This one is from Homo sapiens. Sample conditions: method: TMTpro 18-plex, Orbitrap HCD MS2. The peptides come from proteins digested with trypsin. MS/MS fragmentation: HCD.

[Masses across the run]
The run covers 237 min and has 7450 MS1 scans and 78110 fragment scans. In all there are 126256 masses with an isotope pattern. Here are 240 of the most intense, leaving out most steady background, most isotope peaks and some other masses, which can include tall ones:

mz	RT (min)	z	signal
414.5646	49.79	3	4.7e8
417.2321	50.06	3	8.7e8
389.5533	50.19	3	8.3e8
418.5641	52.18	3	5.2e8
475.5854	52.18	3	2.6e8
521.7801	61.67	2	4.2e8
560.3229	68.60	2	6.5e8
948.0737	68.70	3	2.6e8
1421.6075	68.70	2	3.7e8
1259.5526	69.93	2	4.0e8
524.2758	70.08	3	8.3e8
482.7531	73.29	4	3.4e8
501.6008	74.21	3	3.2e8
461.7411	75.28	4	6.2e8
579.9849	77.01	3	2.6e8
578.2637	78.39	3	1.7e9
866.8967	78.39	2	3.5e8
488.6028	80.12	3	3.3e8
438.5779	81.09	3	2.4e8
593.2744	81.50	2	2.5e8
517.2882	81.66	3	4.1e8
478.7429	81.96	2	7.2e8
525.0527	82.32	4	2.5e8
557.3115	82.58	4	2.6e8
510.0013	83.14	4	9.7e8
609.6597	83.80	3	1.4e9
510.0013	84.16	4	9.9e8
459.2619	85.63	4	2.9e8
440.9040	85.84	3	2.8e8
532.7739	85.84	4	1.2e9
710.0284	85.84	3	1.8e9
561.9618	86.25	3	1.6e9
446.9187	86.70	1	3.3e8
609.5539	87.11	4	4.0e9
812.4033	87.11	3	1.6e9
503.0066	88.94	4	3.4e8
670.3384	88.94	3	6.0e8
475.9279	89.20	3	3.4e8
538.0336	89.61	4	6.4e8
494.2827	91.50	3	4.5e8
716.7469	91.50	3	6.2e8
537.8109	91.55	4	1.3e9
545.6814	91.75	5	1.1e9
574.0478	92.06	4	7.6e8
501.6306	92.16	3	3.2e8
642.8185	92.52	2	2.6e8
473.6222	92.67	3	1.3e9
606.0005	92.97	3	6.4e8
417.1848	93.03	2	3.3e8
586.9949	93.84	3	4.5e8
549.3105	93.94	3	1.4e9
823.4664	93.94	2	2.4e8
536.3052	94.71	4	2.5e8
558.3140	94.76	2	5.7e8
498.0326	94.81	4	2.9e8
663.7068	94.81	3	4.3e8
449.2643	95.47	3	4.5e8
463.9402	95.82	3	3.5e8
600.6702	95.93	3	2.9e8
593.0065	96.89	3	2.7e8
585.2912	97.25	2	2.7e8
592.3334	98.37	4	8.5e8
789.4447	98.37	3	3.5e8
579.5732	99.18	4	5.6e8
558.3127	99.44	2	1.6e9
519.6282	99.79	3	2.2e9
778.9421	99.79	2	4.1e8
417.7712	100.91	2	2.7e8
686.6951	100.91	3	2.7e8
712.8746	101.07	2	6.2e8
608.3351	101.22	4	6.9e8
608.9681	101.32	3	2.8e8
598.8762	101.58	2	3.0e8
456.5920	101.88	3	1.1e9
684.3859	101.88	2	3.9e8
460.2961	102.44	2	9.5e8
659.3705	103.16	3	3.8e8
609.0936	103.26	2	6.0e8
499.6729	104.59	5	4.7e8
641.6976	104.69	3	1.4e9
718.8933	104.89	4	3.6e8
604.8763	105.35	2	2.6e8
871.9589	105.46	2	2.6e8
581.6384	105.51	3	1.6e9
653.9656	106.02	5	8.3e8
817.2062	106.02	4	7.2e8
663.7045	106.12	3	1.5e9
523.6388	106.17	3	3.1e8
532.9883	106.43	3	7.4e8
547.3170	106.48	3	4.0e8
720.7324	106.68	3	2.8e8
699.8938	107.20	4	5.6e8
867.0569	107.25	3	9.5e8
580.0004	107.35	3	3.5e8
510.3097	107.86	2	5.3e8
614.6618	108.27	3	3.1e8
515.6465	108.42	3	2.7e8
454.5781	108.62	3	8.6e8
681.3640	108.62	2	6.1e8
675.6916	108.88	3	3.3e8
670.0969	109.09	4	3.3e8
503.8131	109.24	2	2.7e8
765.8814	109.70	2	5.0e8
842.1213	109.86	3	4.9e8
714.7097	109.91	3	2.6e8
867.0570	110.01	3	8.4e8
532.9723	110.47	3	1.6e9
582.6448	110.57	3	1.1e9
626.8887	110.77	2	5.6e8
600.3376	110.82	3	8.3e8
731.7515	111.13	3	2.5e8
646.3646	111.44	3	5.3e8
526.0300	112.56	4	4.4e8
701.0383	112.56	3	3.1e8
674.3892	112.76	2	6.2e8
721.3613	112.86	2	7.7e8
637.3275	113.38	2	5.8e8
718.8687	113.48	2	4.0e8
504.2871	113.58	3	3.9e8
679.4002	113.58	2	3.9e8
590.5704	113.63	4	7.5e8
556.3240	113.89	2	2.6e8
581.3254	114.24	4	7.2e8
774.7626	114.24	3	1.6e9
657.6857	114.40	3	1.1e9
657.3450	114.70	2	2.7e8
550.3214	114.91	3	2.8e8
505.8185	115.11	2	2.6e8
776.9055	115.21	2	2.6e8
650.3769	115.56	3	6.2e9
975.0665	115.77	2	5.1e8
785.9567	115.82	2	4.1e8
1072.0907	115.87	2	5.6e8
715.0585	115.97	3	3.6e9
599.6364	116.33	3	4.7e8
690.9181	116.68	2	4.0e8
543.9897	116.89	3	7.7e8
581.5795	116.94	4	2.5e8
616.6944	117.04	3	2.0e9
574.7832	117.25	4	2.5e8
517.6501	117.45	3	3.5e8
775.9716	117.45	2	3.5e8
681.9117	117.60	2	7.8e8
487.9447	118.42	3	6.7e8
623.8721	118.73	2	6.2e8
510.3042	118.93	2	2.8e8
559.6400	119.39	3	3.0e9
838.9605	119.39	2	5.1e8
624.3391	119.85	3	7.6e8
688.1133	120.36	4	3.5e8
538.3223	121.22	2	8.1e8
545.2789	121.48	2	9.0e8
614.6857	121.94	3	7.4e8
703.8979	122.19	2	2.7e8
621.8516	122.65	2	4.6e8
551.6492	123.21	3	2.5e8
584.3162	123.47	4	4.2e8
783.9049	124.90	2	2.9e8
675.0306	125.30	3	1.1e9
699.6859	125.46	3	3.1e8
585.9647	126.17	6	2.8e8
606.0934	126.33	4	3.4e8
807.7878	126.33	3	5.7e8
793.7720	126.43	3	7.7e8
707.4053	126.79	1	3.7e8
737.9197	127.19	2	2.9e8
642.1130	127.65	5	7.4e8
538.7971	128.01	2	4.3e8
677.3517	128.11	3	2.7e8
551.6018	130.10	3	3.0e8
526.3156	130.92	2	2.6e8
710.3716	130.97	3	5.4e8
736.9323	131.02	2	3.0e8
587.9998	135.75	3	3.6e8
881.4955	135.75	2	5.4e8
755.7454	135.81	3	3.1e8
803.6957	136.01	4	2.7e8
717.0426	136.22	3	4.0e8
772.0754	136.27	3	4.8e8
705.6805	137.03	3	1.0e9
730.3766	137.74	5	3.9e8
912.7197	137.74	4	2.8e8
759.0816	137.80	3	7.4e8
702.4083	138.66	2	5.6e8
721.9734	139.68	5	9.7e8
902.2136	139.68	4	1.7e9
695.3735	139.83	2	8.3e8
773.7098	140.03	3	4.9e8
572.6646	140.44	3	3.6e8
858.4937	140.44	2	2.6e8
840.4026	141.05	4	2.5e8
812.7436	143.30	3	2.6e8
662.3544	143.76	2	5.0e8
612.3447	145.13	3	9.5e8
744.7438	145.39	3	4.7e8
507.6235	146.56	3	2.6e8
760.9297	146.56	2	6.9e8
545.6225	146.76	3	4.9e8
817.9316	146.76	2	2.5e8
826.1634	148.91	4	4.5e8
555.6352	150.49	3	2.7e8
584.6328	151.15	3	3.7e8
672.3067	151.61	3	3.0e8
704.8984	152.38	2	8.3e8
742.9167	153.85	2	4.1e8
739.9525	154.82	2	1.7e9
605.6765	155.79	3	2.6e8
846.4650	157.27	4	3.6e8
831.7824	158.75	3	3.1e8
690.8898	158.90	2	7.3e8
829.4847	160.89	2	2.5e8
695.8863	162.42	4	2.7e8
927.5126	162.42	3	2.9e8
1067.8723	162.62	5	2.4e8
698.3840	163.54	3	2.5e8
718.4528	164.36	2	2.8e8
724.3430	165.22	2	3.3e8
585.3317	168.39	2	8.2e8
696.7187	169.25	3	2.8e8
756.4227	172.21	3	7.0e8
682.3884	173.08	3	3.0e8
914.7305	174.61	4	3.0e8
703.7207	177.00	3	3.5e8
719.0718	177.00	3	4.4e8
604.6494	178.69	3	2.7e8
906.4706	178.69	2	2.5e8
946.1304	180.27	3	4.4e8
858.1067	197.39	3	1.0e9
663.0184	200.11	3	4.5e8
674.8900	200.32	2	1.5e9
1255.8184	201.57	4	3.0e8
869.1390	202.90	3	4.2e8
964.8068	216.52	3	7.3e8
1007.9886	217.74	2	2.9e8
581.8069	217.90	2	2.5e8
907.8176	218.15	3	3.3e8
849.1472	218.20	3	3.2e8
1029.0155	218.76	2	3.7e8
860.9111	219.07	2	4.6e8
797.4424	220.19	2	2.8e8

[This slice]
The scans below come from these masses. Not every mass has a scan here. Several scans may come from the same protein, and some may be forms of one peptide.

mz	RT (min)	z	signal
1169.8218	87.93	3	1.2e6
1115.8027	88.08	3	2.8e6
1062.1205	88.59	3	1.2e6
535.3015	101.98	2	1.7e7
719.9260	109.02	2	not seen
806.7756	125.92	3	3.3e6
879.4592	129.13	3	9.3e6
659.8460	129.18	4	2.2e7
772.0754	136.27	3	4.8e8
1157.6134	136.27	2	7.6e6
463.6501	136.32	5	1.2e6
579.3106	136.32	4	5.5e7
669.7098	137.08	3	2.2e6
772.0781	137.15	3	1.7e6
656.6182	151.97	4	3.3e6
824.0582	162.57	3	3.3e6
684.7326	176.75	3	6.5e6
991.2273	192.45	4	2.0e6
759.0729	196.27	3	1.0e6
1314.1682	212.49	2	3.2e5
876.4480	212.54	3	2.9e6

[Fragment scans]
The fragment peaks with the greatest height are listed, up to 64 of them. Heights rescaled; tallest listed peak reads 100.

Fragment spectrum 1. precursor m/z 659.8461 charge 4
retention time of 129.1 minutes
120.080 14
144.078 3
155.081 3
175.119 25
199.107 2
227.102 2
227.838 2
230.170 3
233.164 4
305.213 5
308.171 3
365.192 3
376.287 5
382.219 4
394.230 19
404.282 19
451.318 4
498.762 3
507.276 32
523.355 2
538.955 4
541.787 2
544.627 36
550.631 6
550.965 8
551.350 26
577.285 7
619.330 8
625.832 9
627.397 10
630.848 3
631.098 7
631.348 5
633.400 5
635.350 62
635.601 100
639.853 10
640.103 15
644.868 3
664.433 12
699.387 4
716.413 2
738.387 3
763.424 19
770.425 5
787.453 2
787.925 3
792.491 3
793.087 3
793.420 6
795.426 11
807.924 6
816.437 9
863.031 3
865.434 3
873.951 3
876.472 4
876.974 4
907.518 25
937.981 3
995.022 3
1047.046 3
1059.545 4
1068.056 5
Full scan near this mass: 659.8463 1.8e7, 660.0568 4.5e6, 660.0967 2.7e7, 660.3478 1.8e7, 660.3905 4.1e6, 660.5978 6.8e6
ID: [TMTpro]-VFLQDGPARPAS[Phospho]PEAGNTLRR (confidence 0.99)
From: Anaphase-promoting complex subunit 2 (ANAPC2, Q9UJX6)
Annotation: precursor-H3PO4^4+ isotope (635.601), precursor-H3PO4^4+ (635.350), y9^2+ (507.276), b2 (551.350), b5 (907.518), y1 (175.119), b12-H3PO4^2+ (763.424), b1 (404.282), y7^2+ (394.230), immonium F (120.080), b3 (664.433), y16-H3PO4^2+ (816.437), y12-H3PO4^2+ (625.832), y16^3+ (577.285), y20-H3PO4^2+ (1068.056), y7-NH3 (770.425), a1 (376.287), tag ion (305.213), b14-H3PO4^2+ isotope (876.974), y6-NH3 (699.387), b14-H3PO4^2+ (876.472), int GPAR (382.219), y17-H3PO4^2+ (873.951), int GP (155.081), y16^2+ (865.434), y9-NH3^2+ (498.762), b9^2+ (644.868), y18-H3PO4^2+ (937.981), b4 (792.491), y15-H3PO4^2+ (787.925), int PE-CO (199.107), y6 (716.413), y10-H3PO4^2+ (541.787), y7 (787.453), int PE (227.102), a2 (523.355)

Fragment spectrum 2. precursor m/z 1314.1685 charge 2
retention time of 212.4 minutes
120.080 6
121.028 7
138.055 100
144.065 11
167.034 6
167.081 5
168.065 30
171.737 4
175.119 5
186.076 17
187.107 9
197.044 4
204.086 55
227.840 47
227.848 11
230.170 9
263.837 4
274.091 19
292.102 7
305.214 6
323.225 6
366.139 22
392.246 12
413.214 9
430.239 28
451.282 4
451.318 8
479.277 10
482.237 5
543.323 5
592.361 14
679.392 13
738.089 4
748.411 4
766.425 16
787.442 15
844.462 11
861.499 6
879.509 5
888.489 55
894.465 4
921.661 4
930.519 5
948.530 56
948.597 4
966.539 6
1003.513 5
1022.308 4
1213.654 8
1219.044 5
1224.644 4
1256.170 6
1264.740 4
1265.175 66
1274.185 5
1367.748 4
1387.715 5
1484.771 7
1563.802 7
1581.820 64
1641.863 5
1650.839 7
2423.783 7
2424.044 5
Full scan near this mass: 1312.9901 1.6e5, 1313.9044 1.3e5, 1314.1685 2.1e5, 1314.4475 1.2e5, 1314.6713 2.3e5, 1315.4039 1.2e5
ID: [TMTpro]-SSLSSLS[Phospho]PPSSPLDTPFLPASR (confidence 0.99)
From: Protein WWC3 (WWC3, Q9ULE0)
Annotation: precursor-H3PO4^2+ (1265.175), y15 (1581.820), b7-H3PO4 (948.530), y8 (888.489), y4 (430.239), b5 (766.425), y7 (787.442), b3 (592.361), b4 (679.392), b1 (392.246), b2 (479.277), y4-NH3 (413.214), y11 (1213.654), y16-H3PO4 (1650.839), y15-H2O (1563.802), y14 (1484.771), immonium F (120.080), b6-H2O (861.499), tag ion (305.214), y5 (543.323), b6 (879.509), y1 (175.119), y9 (1003.513), y13 (1387.715), b14-H3PO4 (1641.863), b5-H2O (748.411), a2 (451.282)

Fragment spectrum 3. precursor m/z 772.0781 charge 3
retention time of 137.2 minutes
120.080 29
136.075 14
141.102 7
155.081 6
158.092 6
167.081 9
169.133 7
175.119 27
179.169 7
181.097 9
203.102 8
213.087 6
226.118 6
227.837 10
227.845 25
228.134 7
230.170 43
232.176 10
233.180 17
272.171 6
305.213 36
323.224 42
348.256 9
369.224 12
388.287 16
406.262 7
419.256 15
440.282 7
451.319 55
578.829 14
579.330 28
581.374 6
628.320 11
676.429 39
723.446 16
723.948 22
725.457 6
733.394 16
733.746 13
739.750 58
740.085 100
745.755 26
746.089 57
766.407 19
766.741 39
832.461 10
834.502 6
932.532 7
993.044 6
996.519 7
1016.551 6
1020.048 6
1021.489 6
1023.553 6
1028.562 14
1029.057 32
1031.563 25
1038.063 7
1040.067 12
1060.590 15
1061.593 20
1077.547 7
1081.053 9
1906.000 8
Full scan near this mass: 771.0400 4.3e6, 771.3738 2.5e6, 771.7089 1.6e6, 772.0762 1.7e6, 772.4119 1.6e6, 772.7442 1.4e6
ID: [TMTpro]-NWGAVVRS[Phospho]PEGTPQK[TMTpro] (confidence 0.99)
From: Zinc finger C3HC-type protein 1 (ZC3HC1, Q86WB0)
Annotation: y1 (451.319), precursor-NH3^3+ isotope (766.741), y3 (676.429), tag ion (305.213), precursor-NH3^3+ (766.407), b4 (733.394), b1 (419.256), y7 (1060.590), b8-H3PO4^2+ (578.829), b5 (832.461), y5 (834.502)

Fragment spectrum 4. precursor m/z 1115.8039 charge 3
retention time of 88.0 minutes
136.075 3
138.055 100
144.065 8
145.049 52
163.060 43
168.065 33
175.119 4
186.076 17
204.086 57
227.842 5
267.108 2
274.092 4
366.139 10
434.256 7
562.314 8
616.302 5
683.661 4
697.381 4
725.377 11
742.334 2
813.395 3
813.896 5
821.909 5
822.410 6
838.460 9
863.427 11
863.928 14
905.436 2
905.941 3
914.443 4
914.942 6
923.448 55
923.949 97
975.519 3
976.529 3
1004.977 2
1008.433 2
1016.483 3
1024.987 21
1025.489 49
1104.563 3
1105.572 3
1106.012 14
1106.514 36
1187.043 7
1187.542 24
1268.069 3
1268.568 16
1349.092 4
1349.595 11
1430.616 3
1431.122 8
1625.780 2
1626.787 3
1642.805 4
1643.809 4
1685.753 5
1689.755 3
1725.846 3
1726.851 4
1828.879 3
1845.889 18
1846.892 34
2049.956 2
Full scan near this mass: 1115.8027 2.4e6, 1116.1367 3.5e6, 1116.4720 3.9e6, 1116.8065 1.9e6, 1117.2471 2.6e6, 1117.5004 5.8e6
ID: [TMTpro]-EQYIHEN[Glycan:HexNAc2Hex8]YSR (confidence 0.90)
From: Multifunctional procollagen lysine hydroxylase and glycosyltransferase LH3 (PLOD3, O60568)
Annotation: oxonium HexNAc fragment (138.055), Y1^2+ isotope (923.949), oxonium HexNAc (204.086), Y1^2+ (923.448), Y2^2+ isotope (1025.489), Y3^2+ isotope (1106.514), Y1 isotope (1846.892), oxonium HexNAc-2H2O (168.065), Y2^2+ (1024.987), Y1 (1845.889), oxonium HexNAc-H2O (186.076), Y3^2+ (1106.012), b3 (725.377), oxonium HexHexNAc (366.139), b4 (838.460), b2 (562.314), oxonium HexNAc fragment (144.065), b1 (434.256), Y4^2+ (1187.043), Y0^2+ isotope (822.410), Y0^2+ (821.909), Y0 isotope (1643.809), Y2^3+ (683.661), a3 (697.381), y1 (175.119), Y0 (1642.805), b5 isotope (976.529), Y5^2+ (1268.069), b6 isotope (1105.572), b5 (975.519), b6 (1104.563), immonium Y (136.075), int HE (267.108)

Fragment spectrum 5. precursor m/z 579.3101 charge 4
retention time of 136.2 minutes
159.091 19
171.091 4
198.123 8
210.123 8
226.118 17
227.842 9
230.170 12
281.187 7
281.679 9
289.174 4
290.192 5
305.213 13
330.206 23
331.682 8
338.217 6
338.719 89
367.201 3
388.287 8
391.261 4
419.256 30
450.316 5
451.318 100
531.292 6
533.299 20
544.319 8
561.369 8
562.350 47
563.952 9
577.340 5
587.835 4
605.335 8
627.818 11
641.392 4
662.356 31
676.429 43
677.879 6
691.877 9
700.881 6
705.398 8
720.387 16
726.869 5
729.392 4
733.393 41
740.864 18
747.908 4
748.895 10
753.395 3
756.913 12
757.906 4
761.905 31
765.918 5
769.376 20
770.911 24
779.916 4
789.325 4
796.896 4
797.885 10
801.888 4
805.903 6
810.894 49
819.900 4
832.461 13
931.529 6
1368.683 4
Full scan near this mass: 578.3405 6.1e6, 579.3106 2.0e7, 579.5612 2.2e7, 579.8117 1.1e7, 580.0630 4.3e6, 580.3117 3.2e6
Same neutral mass as scan 3, in a different charge state. The peaks in common include scan 3's b1, b4, b5, y1 and y3.
ID: [TMTpro]-NWGAVVRS[Phospho]PEGTPQK[TMTpro] (confidence 0.99)
From: Zinc finger C3HC-type protein 1 (ZC3HC1, Q86WB0)
Annotation: y1 (451.318), y3^2+ (338.719), b12-H2O^2+ (810.894), y2-NH3 (562.350), y3 (676.429), b4 (733.393), b3 (662.356), b1 (419.256), b12-H3PO4^2+ (770.911), y3-NH3^2+ (330.206), b11^2+ (769.376), immonium W (159.091), b10^2+ (740.864), int PQ (226.118), b11-H3PO4^2+ (720.387), tag ion (305.213), b5 (832.461), b8^2+ (627.818), b10-H3PO4^2+ (691.877), y2-NH3^2+ (281.679), b7^2+ (544.319), y2-H2O (561.369), int PQ-CO (198.123), b2 (605.335), a4 (705.398), b6 (931.529), y2^2+ (290.192), a2 (577.340), b12^2+ (819.900), a1 (391.261)

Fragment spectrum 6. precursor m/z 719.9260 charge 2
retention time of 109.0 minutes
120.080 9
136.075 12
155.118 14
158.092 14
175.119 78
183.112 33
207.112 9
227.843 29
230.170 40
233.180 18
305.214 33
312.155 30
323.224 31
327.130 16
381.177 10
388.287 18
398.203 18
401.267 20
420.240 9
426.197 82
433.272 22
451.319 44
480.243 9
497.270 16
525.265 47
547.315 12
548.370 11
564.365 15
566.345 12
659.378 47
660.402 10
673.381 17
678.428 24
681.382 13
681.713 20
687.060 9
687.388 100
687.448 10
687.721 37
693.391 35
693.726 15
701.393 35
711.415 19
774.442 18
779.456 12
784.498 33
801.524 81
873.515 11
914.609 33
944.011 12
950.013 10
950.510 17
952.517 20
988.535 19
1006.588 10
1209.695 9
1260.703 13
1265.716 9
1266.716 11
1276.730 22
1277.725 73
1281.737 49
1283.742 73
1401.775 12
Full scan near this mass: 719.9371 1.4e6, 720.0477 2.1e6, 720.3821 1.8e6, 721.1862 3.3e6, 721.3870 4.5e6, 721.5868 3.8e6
ID: [TMTpro]-QNLNVDK[TMTpro] (confidence 0.90)
From: Hyaluronan mediated motility receptor (HMMR, O75330)
Annotation: y1 (451.319), tag ion (305.214), b1 (433.272), precursor-NH3^2+ (711.415), b6 (988.535), b4 (774.442), y2 (566.345), b2 (547.315), y4 (779.456), b5 (873.515), b3 (660.402), y6 (1006.588)

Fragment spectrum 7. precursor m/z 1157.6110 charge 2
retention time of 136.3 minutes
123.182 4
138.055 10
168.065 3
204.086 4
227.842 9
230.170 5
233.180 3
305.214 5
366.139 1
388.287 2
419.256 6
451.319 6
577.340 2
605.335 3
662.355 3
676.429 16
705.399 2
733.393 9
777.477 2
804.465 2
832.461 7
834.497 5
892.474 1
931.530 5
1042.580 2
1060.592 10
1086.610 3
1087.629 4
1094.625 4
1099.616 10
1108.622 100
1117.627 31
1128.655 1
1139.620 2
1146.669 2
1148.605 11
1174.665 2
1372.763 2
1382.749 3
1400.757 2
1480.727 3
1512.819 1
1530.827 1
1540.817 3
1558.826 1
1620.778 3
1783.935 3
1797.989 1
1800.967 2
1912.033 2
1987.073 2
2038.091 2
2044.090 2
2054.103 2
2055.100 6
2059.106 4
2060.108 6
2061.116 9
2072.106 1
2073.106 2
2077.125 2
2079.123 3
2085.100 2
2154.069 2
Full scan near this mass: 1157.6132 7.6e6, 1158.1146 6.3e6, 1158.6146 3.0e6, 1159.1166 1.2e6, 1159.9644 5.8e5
The same neutral mass as scan 5, at another charge and at about the same time. Recurring here: scan 5's b1, b2, b3, b4, b5, b6, y1 and y3.
ID: [TMTpro]-NWGAVVRS[Phospho]PEGTPQK[TMTpro] (confidence 0.99)
From: Zinc finger C3HC-type protein 1 (ZC3HC1, Q86WB0)
Annotation: precursor-H3PO4^2+ (1108.622), y3 (676.429), precursor-H2O^2+ (1148.605), y7 (1060.592), b4 (733.393), b5 (832.461), b1 (419.256), y1 (451.319), tag ion (305.214), y5 (834.497), b6 (931.530), b7 (1087.629), b12-H2O (1620.778), b2 (605.335), b12-H3PO4 (1540.817), b10 (1480.727), b3 (662.355), b10-H3PO4 (1382.749), a2 (577.340), y4 (777.477), y7-H2O (1042.580), a4 (705.399), a5 (804.465), y14-H3PO4 (1797.989)

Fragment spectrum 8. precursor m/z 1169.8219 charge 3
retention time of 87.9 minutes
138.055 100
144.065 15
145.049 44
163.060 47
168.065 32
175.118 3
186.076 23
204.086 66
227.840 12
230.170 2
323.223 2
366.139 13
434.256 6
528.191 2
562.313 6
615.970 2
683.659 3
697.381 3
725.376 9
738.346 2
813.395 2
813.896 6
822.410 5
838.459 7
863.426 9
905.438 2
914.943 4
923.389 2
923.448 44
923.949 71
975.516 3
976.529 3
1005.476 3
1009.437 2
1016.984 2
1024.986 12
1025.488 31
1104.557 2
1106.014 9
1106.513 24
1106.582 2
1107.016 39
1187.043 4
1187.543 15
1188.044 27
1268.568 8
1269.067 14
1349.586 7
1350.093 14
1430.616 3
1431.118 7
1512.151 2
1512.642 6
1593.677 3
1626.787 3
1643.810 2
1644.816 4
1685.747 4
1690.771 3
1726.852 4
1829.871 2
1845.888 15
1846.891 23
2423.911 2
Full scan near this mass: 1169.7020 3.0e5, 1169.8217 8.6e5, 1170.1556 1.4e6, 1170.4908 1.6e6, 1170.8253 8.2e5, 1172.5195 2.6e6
ID: [TMTpro]-EQYIHENYSR carrying about 1865 Da of N-glycan of unsettled composition (confidence 0.90)
From: Multifunctional procollagen lysine hydroxylase and glycosyltransferase LH3 (PLOD3, O60568)
Annotation: oxonium HexNAc fragment (138.055), Y1^2+ isotope (923.949), oxonium HexNAc (204.086), Y1^2+ (923.448), oxonium HexNAc-2H2O (168.065), oxonium HexNAc-H2O (186.076), Y1 isotope (1846.891), oxonium HexNAc fragment (144.065), Y1 (1845.888), oxonium HexHexNAc (366.139), Y2^2+ (1024.986), Y3^2+ (1106.014), b3 (725.376), b4 (838.459), b2 (562.313), b1 (434.256), Y4^2+ (1187.043), y1 (175.118), b5 (975.516), a3 (697.381), Y2^3+ (683.659), Y1^3+ (615.970), b6 (1104.557), oxonium Hex2HexNAc (528.191)

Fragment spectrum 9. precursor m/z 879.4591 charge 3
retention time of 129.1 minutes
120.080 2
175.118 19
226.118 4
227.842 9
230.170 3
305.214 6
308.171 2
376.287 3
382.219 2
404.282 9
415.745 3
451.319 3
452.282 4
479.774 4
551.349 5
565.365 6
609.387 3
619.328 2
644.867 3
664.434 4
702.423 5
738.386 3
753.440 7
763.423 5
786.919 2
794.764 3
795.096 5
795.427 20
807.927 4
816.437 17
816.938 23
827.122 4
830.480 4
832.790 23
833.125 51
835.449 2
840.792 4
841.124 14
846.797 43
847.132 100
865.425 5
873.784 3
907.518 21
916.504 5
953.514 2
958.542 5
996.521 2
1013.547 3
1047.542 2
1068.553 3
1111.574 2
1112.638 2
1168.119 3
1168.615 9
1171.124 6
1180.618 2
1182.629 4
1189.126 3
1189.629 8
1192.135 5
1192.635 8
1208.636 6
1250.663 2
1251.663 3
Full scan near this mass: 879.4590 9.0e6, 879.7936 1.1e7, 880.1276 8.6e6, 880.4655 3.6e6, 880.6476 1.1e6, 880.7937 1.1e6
Same neutral mass as scan 1, at another charge and at about the same time. Recurring here: scan 1's b1, b2, b3, b5, b9^2+, y1 and y16^2+.
ID: [TMTpro]-VFLQDGPARPAS[Phospho]PEAGNTLRR (confidence 0.90)
From: Anaphase-promoting complex subunit 2 (ANAPC2, Q9UJX6)
Annotation: precursor-H3PO4^3+ isotope (847.132), precursor-H3PO4^3+ (846.797), y16-H3PO4^2+ isotope (816.938), b5 (907.518), y1 (175.118), y16-H3PO4^2+ (816.437), b1 (404.282), tag ion (305.214), b2 (551.349), b12-H3PO4^2+ (763.423), y16^2+ (865.425), b20-H3PO4^2+ (1182.629), b3 (664.434), int GPA (226.118), a1 (376.287), b9^2+ (644.867), precursor-NH3^3+ (873.784), y12-H3PO4 isotope (1251.663), y9 (1013.547), y12-H3PO4 (1250.663), immonium F (120.080), y9-NH3 (996.521), int GPAR (382.219)

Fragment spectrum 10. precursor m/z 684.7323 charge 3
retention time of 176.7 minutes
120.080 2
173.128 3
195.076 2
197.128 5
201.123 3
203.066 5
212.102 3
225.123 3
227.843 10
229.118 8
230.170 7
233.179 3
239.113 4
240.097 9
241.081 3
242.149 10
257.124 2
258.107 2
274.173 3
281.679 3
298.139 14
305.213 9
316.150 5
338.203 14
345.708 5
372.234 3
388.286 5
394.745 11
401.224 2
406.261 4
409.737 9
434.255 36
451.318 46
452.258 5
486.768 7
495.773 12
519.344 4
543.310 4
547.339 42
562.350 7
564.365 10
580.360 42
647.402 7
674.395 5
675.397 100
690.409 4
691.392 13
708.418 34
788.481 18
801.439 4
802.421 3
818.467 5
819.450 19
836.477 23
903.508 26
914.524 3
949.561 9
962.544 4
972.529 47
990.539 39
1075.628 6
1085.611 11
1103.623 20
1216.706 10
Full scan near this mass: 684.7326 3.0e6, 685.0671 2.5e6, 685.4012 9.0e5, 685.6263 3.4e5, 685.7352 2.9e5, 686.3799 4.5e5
ID: [TMTpro]-ELQIDSLLQQEK[TMTpro] (confidence 0.99)
From: Hyaluronan mediated motility receptor (HMMR, O75330)
Annotation: b3 (675.397), b6-H2O (972.529), y1 (451.318), y2 (580.360), b2 (547.339), b6 (990.539), b1 (434.255), y3 (708.418), b5 (903.508), y4 (836.477), b7 (1103.623), y4-NH3 (819.450), b4 (788.481), int IDS-H2O (298.139), y3-NH3 (691.392), b7-H2O (1085.611), int LQ (242.149), b8 (1216.706), y5 (949.561), int QE-H2O (240.097), y4-H2O^2+ (409.737), tag ion (305.213), int ID (229.118), y2-H2O (562.350), a3 (647.402), a7 (1075.628), int IDS (316.150), int DS (203.066), y4-H2O (818.467), y3-H2O^2+ (345.708), y3-H2O (690.409), a6 (962.544), a2 (519.344), a1 (406.261), int SL (201.123), int SL-CO (173.128), y2-H2O^2+ (281.679), int QQ (257.124), int QE (258.107)

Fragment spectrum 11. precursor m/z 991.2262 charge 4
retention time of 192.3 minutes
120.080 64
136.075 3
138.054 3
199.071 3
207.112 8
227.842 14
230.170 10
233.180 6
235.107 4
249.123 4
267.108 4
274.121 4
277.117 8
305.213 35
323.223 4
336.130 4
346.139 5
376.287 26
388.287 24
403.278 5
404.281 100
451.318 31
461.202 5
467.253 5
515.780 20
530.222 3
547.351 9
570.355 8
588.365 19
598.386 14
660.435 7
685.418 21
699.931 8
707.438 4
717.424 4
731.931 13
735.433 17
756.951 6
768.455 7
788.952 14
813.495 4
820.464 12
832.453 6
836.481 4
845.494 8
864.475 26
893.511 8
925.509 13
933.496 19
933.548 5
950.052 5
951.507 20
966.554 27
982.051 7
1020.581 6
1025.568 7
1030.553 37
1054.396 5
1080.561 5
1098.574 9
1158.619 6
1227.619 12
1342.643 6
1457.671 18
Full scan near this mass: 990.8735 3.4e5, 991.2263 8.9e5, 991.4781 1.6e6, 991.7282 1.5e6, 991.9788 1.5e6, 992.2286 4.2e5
ID: [TMTpro]-VPSFESFEDDC[Carbamidomethyl]S[Phospho]QSLC[Carbamidomethyl]LNK[TMTpro]PTM[Oxidation]SFK[TMTpro] (confidence 0.85) or [TMTpro]-VPSFESFEDDC[Carbamidomethyl]SQS[Phospho]LC[Carbamidomethyl]LNK[TMTpro]PTM[Oxidation]SFK[TMTpro] (confidence 0.15)
From: Protein C-ets-2 (ETS2, P15036)
Annotation (best match): b1 (404.281), immonium F (120.080), y6 (1030.553), tag ion (305.213), y1 (451.318), y6-CH4SO (966.554), b5 (864.475), a1 (376.287), y3 (685.418), y6^2+ (515.780), b6 (951.507), b3 (588.365), y5 (933.496), b10 (1457.671), b4 (735.433), y8^2+ (788.952), y2 (598.386), y10^2+ (925.509), y7^2+ (731.931), int C[Carbamidomethyl]LNK[TMTpro] (820.464), b8 (1227.619), b7 (1098.574), int NK[TMTpro] (547.351), y7-CH4SO^2+ (699.931), b3-H2O (570.355), y9^2+ (845.494), y10-CH4SO^2+ (893.511), int SF-CO (207.112), int FE (277.117), y11^2+ (982.051), int LNK[TMTpro] (660.435), y4-CH4SO (768.455), y12^2+ (1025.568), y4 (832.453), b9 (1342.643), y8-CH4SO^2+ (756.951), y5^2+ (467.253), int PSFE (461.202), b7-H2O (1080.561), int PTM[Oxidation] (346.139), y11-CH4SO^2+ (950.052), a4 (707.438), int FE-CO (249.123), int LC[Carbamidomethyl] (274.121), int SF (235.107), y9-H2O^2+ (836.481), b4-H2O (717.424), y9-CH4SO^2+ (813.495)

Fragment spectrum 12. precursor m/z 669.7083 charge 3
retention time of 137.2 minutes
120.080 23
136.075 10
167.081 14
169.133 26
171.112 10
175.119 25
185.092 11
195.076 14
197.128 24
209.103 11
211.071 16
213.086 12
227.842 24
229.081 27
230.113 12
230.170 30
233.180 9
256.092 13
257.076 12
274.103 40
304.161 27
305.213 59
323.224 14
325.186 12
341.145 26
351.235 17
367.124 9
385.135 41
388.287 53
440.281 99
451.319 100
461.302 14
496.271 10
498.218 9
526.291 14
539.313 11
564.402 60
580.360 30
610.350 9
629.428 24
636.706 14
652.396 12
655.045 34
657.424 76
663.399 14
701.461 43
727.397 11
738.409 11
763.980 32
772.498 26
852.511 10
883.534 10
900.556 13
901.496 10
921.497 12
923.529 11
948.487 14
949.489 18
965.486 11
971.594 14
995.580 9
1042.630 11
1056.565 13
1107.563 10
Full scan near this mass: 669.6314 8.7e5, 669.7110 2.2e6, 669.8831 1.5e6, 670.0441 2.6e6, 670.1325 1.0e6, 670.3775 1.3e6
ID: unassigned

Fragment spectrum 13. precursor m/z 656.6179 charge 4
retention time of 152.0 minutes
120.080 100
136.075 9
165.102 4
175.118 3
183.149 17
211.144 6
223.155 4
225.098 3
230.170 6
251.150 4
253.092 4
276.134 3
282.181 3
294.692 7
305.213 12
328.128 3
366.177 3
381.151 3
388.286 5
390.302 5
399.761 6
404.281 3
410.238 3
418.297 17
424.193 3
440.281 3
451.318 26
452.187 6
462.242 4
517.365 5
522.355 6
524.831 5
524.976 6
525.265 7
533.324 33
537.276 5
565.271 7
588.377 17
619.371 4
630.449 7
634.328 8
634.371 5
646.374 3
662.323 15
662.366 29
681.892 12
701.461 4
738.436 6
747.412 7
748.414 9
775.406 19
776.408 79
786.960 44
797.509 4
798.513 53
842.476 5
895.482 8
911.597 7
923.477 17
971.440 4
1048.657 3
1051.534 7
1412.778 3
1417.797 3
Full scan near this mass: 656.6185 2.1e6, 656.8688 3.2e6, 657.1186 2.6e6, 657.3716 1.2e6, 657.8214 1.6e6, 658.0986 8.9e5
ID: [TMTpro]-LDENFQPIAQDHLPLHK[TMTpro] (confidence 0.99)
From: Peroxidasin homolog (PXDN, Q92626)
Annotation: immonium F (120.080), b4 (776.408), y4 (798.513), y11^2+ (786.960), b2 (533.324), b3 (662.366), y1 (451.318), b1 (418.297), b5 (923.477), int PI-CO (183.149), y2 (588.377), int PIAQDH (662.323), y9^2+ (681.892), tag ion (305.213), a4 (748.414), a5 (895.482), int PIAQD (525.265), b6 (1051.534), y2^2+ (294.692), y5 (911.597), int PI (211.144), y11^3+ (524.976), y10^2+ (738.436), y4^2+ (399.761), int AQDH (452.187), y12-NH3^2+ (842.476), a3 (634.371), y6^2+ (524.831), a1 (390.302), int HL (251.150), int DH (253.092), int HL-CO (223.155), y3 (701.461), int QDH (381.151), int PIA (282.181), int QPIA (410.238), int DHL (366.177), y6 (1048.657), y8^2+ (646.374), int FQ (276.134), int DH-CO (225.098)

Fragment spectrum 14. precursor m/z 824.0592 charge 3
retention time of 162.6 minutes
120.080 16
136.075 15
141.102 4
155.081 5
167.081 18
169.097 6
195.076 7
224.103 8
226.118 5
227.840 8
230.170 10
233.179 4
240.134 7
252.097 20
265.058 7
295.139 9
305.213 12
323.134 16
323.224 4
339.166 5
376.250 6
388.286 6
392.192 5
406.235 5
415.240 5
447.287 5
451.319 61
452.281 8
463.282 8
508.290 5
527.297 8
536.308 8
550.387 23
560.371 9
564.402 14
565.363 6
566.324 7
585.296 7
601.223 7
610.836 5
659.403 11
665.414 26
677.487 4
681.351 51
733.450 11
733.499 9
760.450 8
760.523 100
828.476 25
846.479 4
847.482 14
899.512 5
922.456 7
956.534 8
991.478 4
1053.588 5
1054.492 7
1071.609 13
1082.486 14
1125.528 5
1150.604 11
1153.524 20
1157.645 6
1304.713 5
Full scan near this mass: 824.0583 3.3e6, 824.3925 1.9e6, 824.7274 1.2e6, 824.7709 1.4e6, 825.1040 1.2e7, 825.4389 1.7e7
ID: [TMTpro]-FNDPSGC[Carbamidomethyl]APS[Phospho]PGAYDVK[TMTpro] (confidence 0.99)
From: Hyaluronan mediated motility receptor (HMMR, O75330)
Annotation: y1 (451.319), b3 (681.351), y3 (665.414), y4 (828.476), y2 (550.387), b8 (1153.524), immonium F (120.080), immonium Y (136.075), b7 (1082.486), tag ion (305.213), y6 (956.534), b1 (452.281), y7^2+ (527.297), b6 (922.456), a7 (1054.492), b2 (566.324), y7 (1053.588), y5 (899.512), int PGA (226.118), a8 (1125.528)

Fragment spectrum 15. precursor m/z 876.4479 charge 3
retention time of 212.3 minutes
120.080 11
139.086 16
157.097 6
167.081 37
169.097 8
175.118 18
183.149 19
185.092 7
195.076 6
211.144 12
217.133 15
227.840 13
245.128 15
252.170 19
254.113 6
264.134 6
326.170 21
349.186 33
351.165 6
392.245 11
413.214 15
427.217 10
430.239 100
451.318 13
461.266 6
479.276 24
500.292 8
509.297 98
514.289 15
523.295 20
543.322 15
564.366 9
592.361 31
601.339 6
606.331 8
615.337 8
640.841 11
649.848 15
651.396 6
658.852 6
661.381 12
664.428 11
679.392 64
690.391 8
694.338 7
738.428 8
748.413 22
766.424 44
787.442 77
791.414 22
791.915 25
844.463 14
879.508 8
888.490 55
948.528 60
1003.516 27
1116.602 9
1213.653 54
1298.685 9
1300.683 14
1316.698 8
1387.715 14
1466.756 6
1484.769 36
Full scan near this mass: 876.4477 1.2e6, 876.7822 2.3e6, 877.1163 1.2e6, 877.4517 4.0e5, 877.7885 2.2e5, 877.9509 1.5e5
Same neutral mass as scan 2, at another charge and at about the same time. The peaks in common include scan 2's y4, y5, y7, y8, y9, y11, y13 and y14.
ID: [TMTpro]-SSLSSLS[Phospho]PPSSPLDTPFLPASR (confidence 0.99)
From: Protein WWC3 (WWC3, Q9ULE0)
Annotation: y4 (430.239), y7 (787.442), b4 (679.392), b7-H3PO4 (948.528), y8 (888.490), y11 (1213.653), b5 (766.424), int PS-H2O (167.081), y14 (1484.769), b3 (592.361), y9 (1003.516), y15^2+ isotope (791.915), b2 (479.276), b5-H2O (748.413), y15^2+ (791.414), int PLD (326.170), int PL-CO (183.149), y1 (175.118), y4-NH3 (413.214), y5 (543.322), int PF-CO (217.133), int PF (245.128), y12 (1300.683), y13 (1387.715), b4-H2O (661.381), int PL (211.144), immonium F (120.080), b1 (392.245), int PLDT (427.217), a3 (564.366), y10 (1116.602), a5 (738.428), int PA (169.097), b6 (879.508), y6 (690.391), b11-H3PO4 (1316.698), int PS (185.092), a4 (651.396), b2-H2O (461.266), int PS-CO (157.097), y14-H2O (1466.756)

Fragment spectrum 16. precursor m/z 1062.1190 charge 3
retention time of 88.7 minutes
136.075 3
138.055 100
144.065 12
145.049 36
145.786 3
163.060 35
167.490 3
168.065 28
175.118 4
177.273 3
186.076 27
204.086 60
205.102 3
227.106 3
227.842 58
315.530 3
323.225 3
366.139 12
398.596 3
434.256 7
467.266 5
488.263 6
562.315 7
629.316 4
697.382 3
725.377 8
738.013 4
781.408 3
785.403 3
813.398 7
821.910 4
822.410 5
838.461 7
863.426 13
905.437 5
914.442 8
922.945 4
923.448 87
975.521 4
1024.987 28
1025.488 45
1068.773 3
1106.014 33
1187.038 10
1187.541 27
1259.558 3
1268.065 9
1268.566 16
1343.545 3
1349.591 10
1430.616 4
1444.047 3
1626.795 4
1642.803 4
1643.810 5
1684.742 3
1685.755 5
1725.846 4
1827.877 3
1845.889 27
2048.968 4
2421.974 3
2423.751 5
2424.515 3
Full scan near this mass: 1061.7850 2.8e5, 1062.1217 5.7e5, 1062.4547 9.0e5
ID: [TMTpro]-EQYIHEN[Glycan:HexNAc2Hex7]YSR isolated at M+1 (confidence 0.90)
From: Multifunctional procollagen lysine hydroxylase and glycosyltransferase LH3 (PLOD3, O60568)
Annotation: oxonium HexNAc fragment (138.055), Y1^2+ (923.448), oxonium HexNAc (204.086), Y2^2+ isotope (1025.488), Y3^2+ (1106.014), Y2^2+ (1024.987), oxonium HexNAc-2H2O (168.065), Y1 (1845.889), Y4^2+ isotope (1187.541), oxonium HexNAc-H2O (186.076), Y5^2+ isotope (1268.566), oxonium HexNAc fragment (144.065), oxonium HexHexNAc (366.139), Y4^2+ (1187.038), Y5^2+ (1268.065), b3 (725.377), b2 (562.315), b1 (434.256), b4 (838.461), b5^2+ (488.263), Y0^2+ isotope (822.410), Y0 isotope (1643.810), Y2 (2048.968), Y0^2+ (821.910), y1 (175.118), Y0 (1642.803), b5 (975.521), a3 (697.382), immonium Y (136.075)

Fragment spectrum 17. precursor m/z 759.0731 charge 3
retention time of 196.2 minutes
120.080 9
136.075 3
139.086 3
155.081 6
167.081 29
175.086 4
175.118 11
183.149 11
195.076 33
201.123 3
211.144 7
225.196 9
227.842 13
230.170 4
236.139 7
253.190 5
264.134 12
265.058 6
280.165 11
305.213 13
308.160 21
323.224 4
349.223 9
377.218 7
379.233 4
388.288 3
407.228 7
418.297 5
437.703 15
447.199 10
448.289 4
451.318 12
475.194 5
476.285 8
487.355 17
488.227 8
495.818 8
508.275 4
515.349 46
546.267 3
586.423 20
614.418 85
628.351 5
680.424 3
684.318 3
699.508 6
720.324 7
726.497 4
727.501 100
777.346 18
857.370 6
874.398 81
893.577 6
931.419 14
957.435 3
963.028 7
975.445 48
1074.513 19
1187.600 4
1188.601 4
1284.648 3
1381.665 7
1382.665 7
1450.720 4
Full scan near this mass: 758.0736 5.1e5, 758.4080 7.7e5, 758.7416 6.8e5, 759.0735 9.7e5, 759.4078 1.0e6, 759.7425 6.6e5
ID: unknown

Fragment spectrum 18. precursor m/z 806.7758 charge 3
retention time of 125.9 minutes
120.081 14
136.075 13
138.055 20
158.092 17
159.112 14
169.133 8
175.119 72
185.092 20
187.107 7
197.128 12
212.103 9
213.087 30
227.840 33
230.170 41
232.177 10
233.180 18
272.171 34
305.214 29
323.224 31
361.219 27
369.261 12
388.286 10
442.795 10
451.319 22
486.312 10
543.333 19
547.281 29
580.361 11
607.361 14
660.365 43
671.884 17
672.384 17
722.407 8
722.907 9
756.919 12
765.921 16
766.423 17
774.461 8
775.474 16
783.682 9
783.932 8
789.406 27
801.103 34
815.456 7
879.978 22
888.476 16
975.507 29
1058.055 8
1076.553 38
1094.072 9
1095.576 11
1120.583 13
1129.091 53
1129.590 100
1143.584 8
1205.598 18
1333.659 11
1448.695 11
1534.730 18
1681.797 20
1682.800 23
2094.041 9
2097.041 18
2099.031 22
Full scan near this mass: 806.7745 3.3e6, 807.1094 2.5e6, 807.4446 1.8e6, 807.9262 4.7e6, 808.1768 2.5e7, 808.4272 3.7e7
ID: [TMTpro]-K[TMTpro]FSNQETSVEIGESVR (confidence 0.99)
From: Ribose-phosphate pyrophosphokinase 2 (PRPS2, P11908)
Annotation: y1 (175.119), y6 (660.365), y10 (1076.553), precursor-NH3^3+ (801.103), tag ion (305.214), y9 (975.507), y5 (547.281), y3 (361.219), y7 (789.406), y15 isotope (1682.800), b10^2+ (879.978), y15 (1681.797), b4^2+ (543.333), y14 (1534.730), y11 (1205.598), b6^2+ isotope (672.384), b6^2+ (671.884), b8^2+ isotope (766.423), y1-NH3 (158.092), y8 (888.476), b8^2+ (765.921), b5^2+ (607.361), immonium F (120.081), int SV-CO (159.112), b8-H2O^2+ (756.919), b1^2+ (369.261), y12 (1333.659), b2^2+ (442.795), b3^2+ (486.312), b7^2+ isotope (722.907), b7^2+ (722.407), b9^2+ (815.456), int SV (187.107)

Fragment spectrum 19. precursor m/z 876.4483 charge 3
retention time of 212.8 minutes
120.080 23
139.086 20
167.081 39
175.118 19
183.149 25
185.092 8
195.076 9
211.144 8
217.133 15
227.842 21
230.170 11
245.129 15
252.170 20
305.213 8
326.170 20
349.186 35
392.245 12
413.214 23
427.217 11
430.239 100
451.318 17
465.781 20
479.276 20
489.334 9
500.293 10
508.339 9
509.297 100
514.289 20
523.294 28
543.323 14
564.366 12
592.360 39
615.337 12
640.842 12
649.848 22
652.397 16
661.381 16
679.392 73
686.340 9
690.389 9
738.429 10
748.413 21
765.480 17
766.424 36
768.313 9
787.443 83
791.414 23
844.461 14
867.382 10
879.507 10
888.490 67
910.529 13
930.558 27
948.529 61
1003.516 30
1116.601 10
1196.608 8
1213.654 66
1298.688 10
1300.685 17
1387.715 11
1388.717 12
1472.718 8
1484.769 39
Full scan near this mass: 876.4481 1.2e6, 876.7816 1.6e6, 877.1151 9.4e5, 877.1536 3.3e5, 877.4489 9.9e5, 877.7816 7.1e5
The same neutral mass as scan 2, in a different charge state and at about the same time. Recurring here: that scan's y4, y5, y7, y8, y9, y11, y13 and y14.
ID: [TMTpro]-SSLSSLS[Phospho]PPSSPLDTPFLPASR (confidence 0.99)
From: Protein WWC3 (WWC3, Q9ULE0)
Annotation: y4 (430.239), y7 (787.443), b4 (679.392), y8 (888.490), y11 (1213.654), b7-H3PO4 (948.529), b3 (592.360), y14 (1484.769), int PS-H2O (167.081), b5 (766.424), y9 (1003.516), int PL-CO (183.149), y4-NH3 (413.214), immonium F (120.080), y15^2+ (791.414), b5-H2O (748.413), b2 (479.276), int PLD (326.170), y1 (175.118), y12 (1300.685), b4-H2O (661.381), int PF-CO (217.133), int PF (245.129), y5 (543.323), a3 (564.366), b1 (392.245), y13 isotope (1388.717), y13 (1387.715), int PLDT (427.217), b6 (879.507), y10 (1116.601), a5 (738.429), y6 (690.389), tag ion (305.213), int PL (211.144), int PS (185.092)
Probable co-eluting peptide: [TMTpro]-ALYLSDNDFEILPPDIGK[TMTpro], charge 3, m/z 876.82; its peaks: y1 (451.318), b2 (489.334), y2 (508.339), b3 (652.397), b4 (765.480), y6 (930.558), b8 (1196.608), b10 (1472.718)

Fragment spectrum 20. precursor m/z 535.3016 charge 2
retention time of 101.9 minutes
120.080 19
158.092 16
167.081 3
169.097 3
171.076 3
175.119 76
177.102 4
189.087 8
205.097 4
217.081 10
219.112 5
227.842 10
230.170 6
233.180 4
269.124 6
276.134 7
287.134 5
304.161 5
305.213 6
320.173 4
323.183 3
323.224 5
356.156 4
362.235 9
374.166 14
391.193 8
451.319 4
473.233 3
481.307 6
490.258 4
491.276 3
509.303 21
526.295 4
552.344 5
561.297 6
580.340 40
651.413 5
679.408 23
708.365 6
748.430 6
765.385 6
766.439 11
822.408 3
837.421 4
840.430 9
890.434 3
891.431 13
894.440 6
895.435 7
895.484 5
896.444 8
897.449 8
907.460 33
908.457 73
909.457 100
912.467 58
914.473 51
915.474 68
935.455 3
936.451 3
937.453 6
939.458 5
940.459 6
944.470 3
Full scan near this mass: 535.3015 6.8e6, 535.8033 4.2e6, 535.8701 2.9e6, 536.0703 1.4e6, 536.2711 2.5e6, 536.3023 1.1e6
ID: [TMTpro]-GFAVSER (confidence 0.99)
From: Isochorismatase domain-containing protein 1 (ISOC1, Q96CN7)
Annotation: y1 (175.119), b3 (580.340), b4 (679.408), b2 (509.303), immonium F (120.080), y1-NH3 (158.092), y3-NH3 (374.166), b5 (766.439), b1 (362.235), y3 (391.193), tag ion (305.213), y6 (708.365), a2 (481.307), y5 (561.297), b5-H2O (748.430), y2-NH3 (287.134), a4 (651.413), a3 (552.344), b6 (895.484), y2 (304.161), precursor-H2O^2+ (526.295), y4 (490.258), y4-NH3 (473.233)

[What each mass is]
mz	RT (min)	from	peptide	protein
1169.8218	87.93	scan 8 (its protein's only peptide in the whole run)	[TMTpro]-EQYIHENYSR plus an N-glycan near 1865 Da; its composition is open	PLOD3 (rests on one peptide)
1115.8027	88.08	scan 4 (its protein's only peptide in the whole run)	[TMTpro]-EQYIHEN[Glycan:HexNAc2Hex8]YSR	PLOD3 (rests on one peptide)
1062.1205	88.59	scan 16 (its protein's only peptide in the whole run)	[TMTpro]-EQYIHEN[Glycan:HexNAc2Hex7]YSR isolated at M+1	PLOD3 (rests on one peptide)
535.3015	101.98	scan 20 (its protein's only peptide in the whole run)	[TMTpro]-GFAVSER	ISOC1 (rests on one peptide)
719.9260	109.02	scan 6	[TMTpro]-QNLNVDK[TMTpro]	HMMR
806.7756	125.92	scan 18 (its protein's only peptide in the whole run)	[TMTpro]-K[TMTpro]FSNQETSVEIGESVR	PRPS2 (rests on one peptide)
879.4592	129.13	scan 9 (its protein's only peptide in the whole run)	[TMTpro]-VFLQDGPARPAS[Phospho]PEAGNTLRR	ANAPC2 (rests on one peptide)
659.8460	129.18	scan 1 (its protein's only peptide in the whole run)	[TMTpro]-VFLQDGPARPAS[Phospho]PEAGNTLRR	ANAPC2 (rests on one peptide)
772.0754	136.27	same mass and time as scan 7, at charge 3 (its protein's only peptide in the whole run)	[TMTpro]-NWGAVVRS[Phospho]PEGTPQK[TMTpro]	ZC3HC1 (rests on one peptide)
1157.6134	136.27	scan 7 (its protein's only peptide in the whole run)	[TMTpro]-NWGAVVRS[Phospho]PEGTPQK[TMTpro]	ZC3HC1 (rests on one peptide)
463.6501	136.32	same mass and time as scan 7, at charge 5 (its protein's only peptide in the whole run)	[TMTpro]-NWGAVVRS[Phospho]PEGTPQK[TMTpro]	ZC3HC1 (rests on one peptide)
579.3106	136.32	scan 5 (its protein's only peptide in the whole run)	[TMTpro]-NWGAVVRS[Phospho]PEGTPQK[TMTpro]	ZC3HC1 (rests on one peptide)
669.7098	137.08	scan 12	not assigned	-
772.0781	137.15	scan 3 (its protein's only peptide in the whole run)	[TMTpro]-NWGAVVRS[Phospho]PEGTPQK[TMTpro]	ZC3HC1 (rests on one peptide)
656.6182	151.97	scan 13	[TMTpro]-LDENFQPIAQDHLPLHK[TMTpro]	PXDN
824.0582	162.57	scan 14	[TMTpro]-FNDPSGC[Carbamidomethyl]APS[Phospho]PGAYDVK[TMTpro]	HMMR
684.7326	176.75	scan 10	[TMTpro]-ELQIDSLLQQEK[TMTpro]	HMMR
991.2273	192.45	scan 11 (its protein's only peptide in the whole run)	[TMTpro]-VPSFESFEDDC[Carbamidomethyl]S[Phospho]QSLC[Carbamidomethyl]LNK[TMTpro]PTM[Oxidation]SFK[TMTpro] (site uncertain)	ETS2 (rests on one peptide)
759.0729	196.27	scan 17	not assigned	-
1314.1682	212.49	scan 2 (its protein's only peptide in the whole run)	[TMTpro]-SSLSSLS[Phospho]PPSSPLDTPFLPASR	WWC3 (rests on one peptide)
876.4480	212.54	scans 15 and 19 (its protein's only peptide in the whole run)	[TMTpro]-SSLSSLS[Phospho]PPSSPLDTPFLPASR	WWC3 (rests on one peptide)

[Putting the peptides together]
- Scans 6, 10 and 14: 3 peptides of Hyaluronan mediated motility receptor (HMMR, O75330). These scans cover residues 11-27, 52-58 and 339-350 of its 724 residues.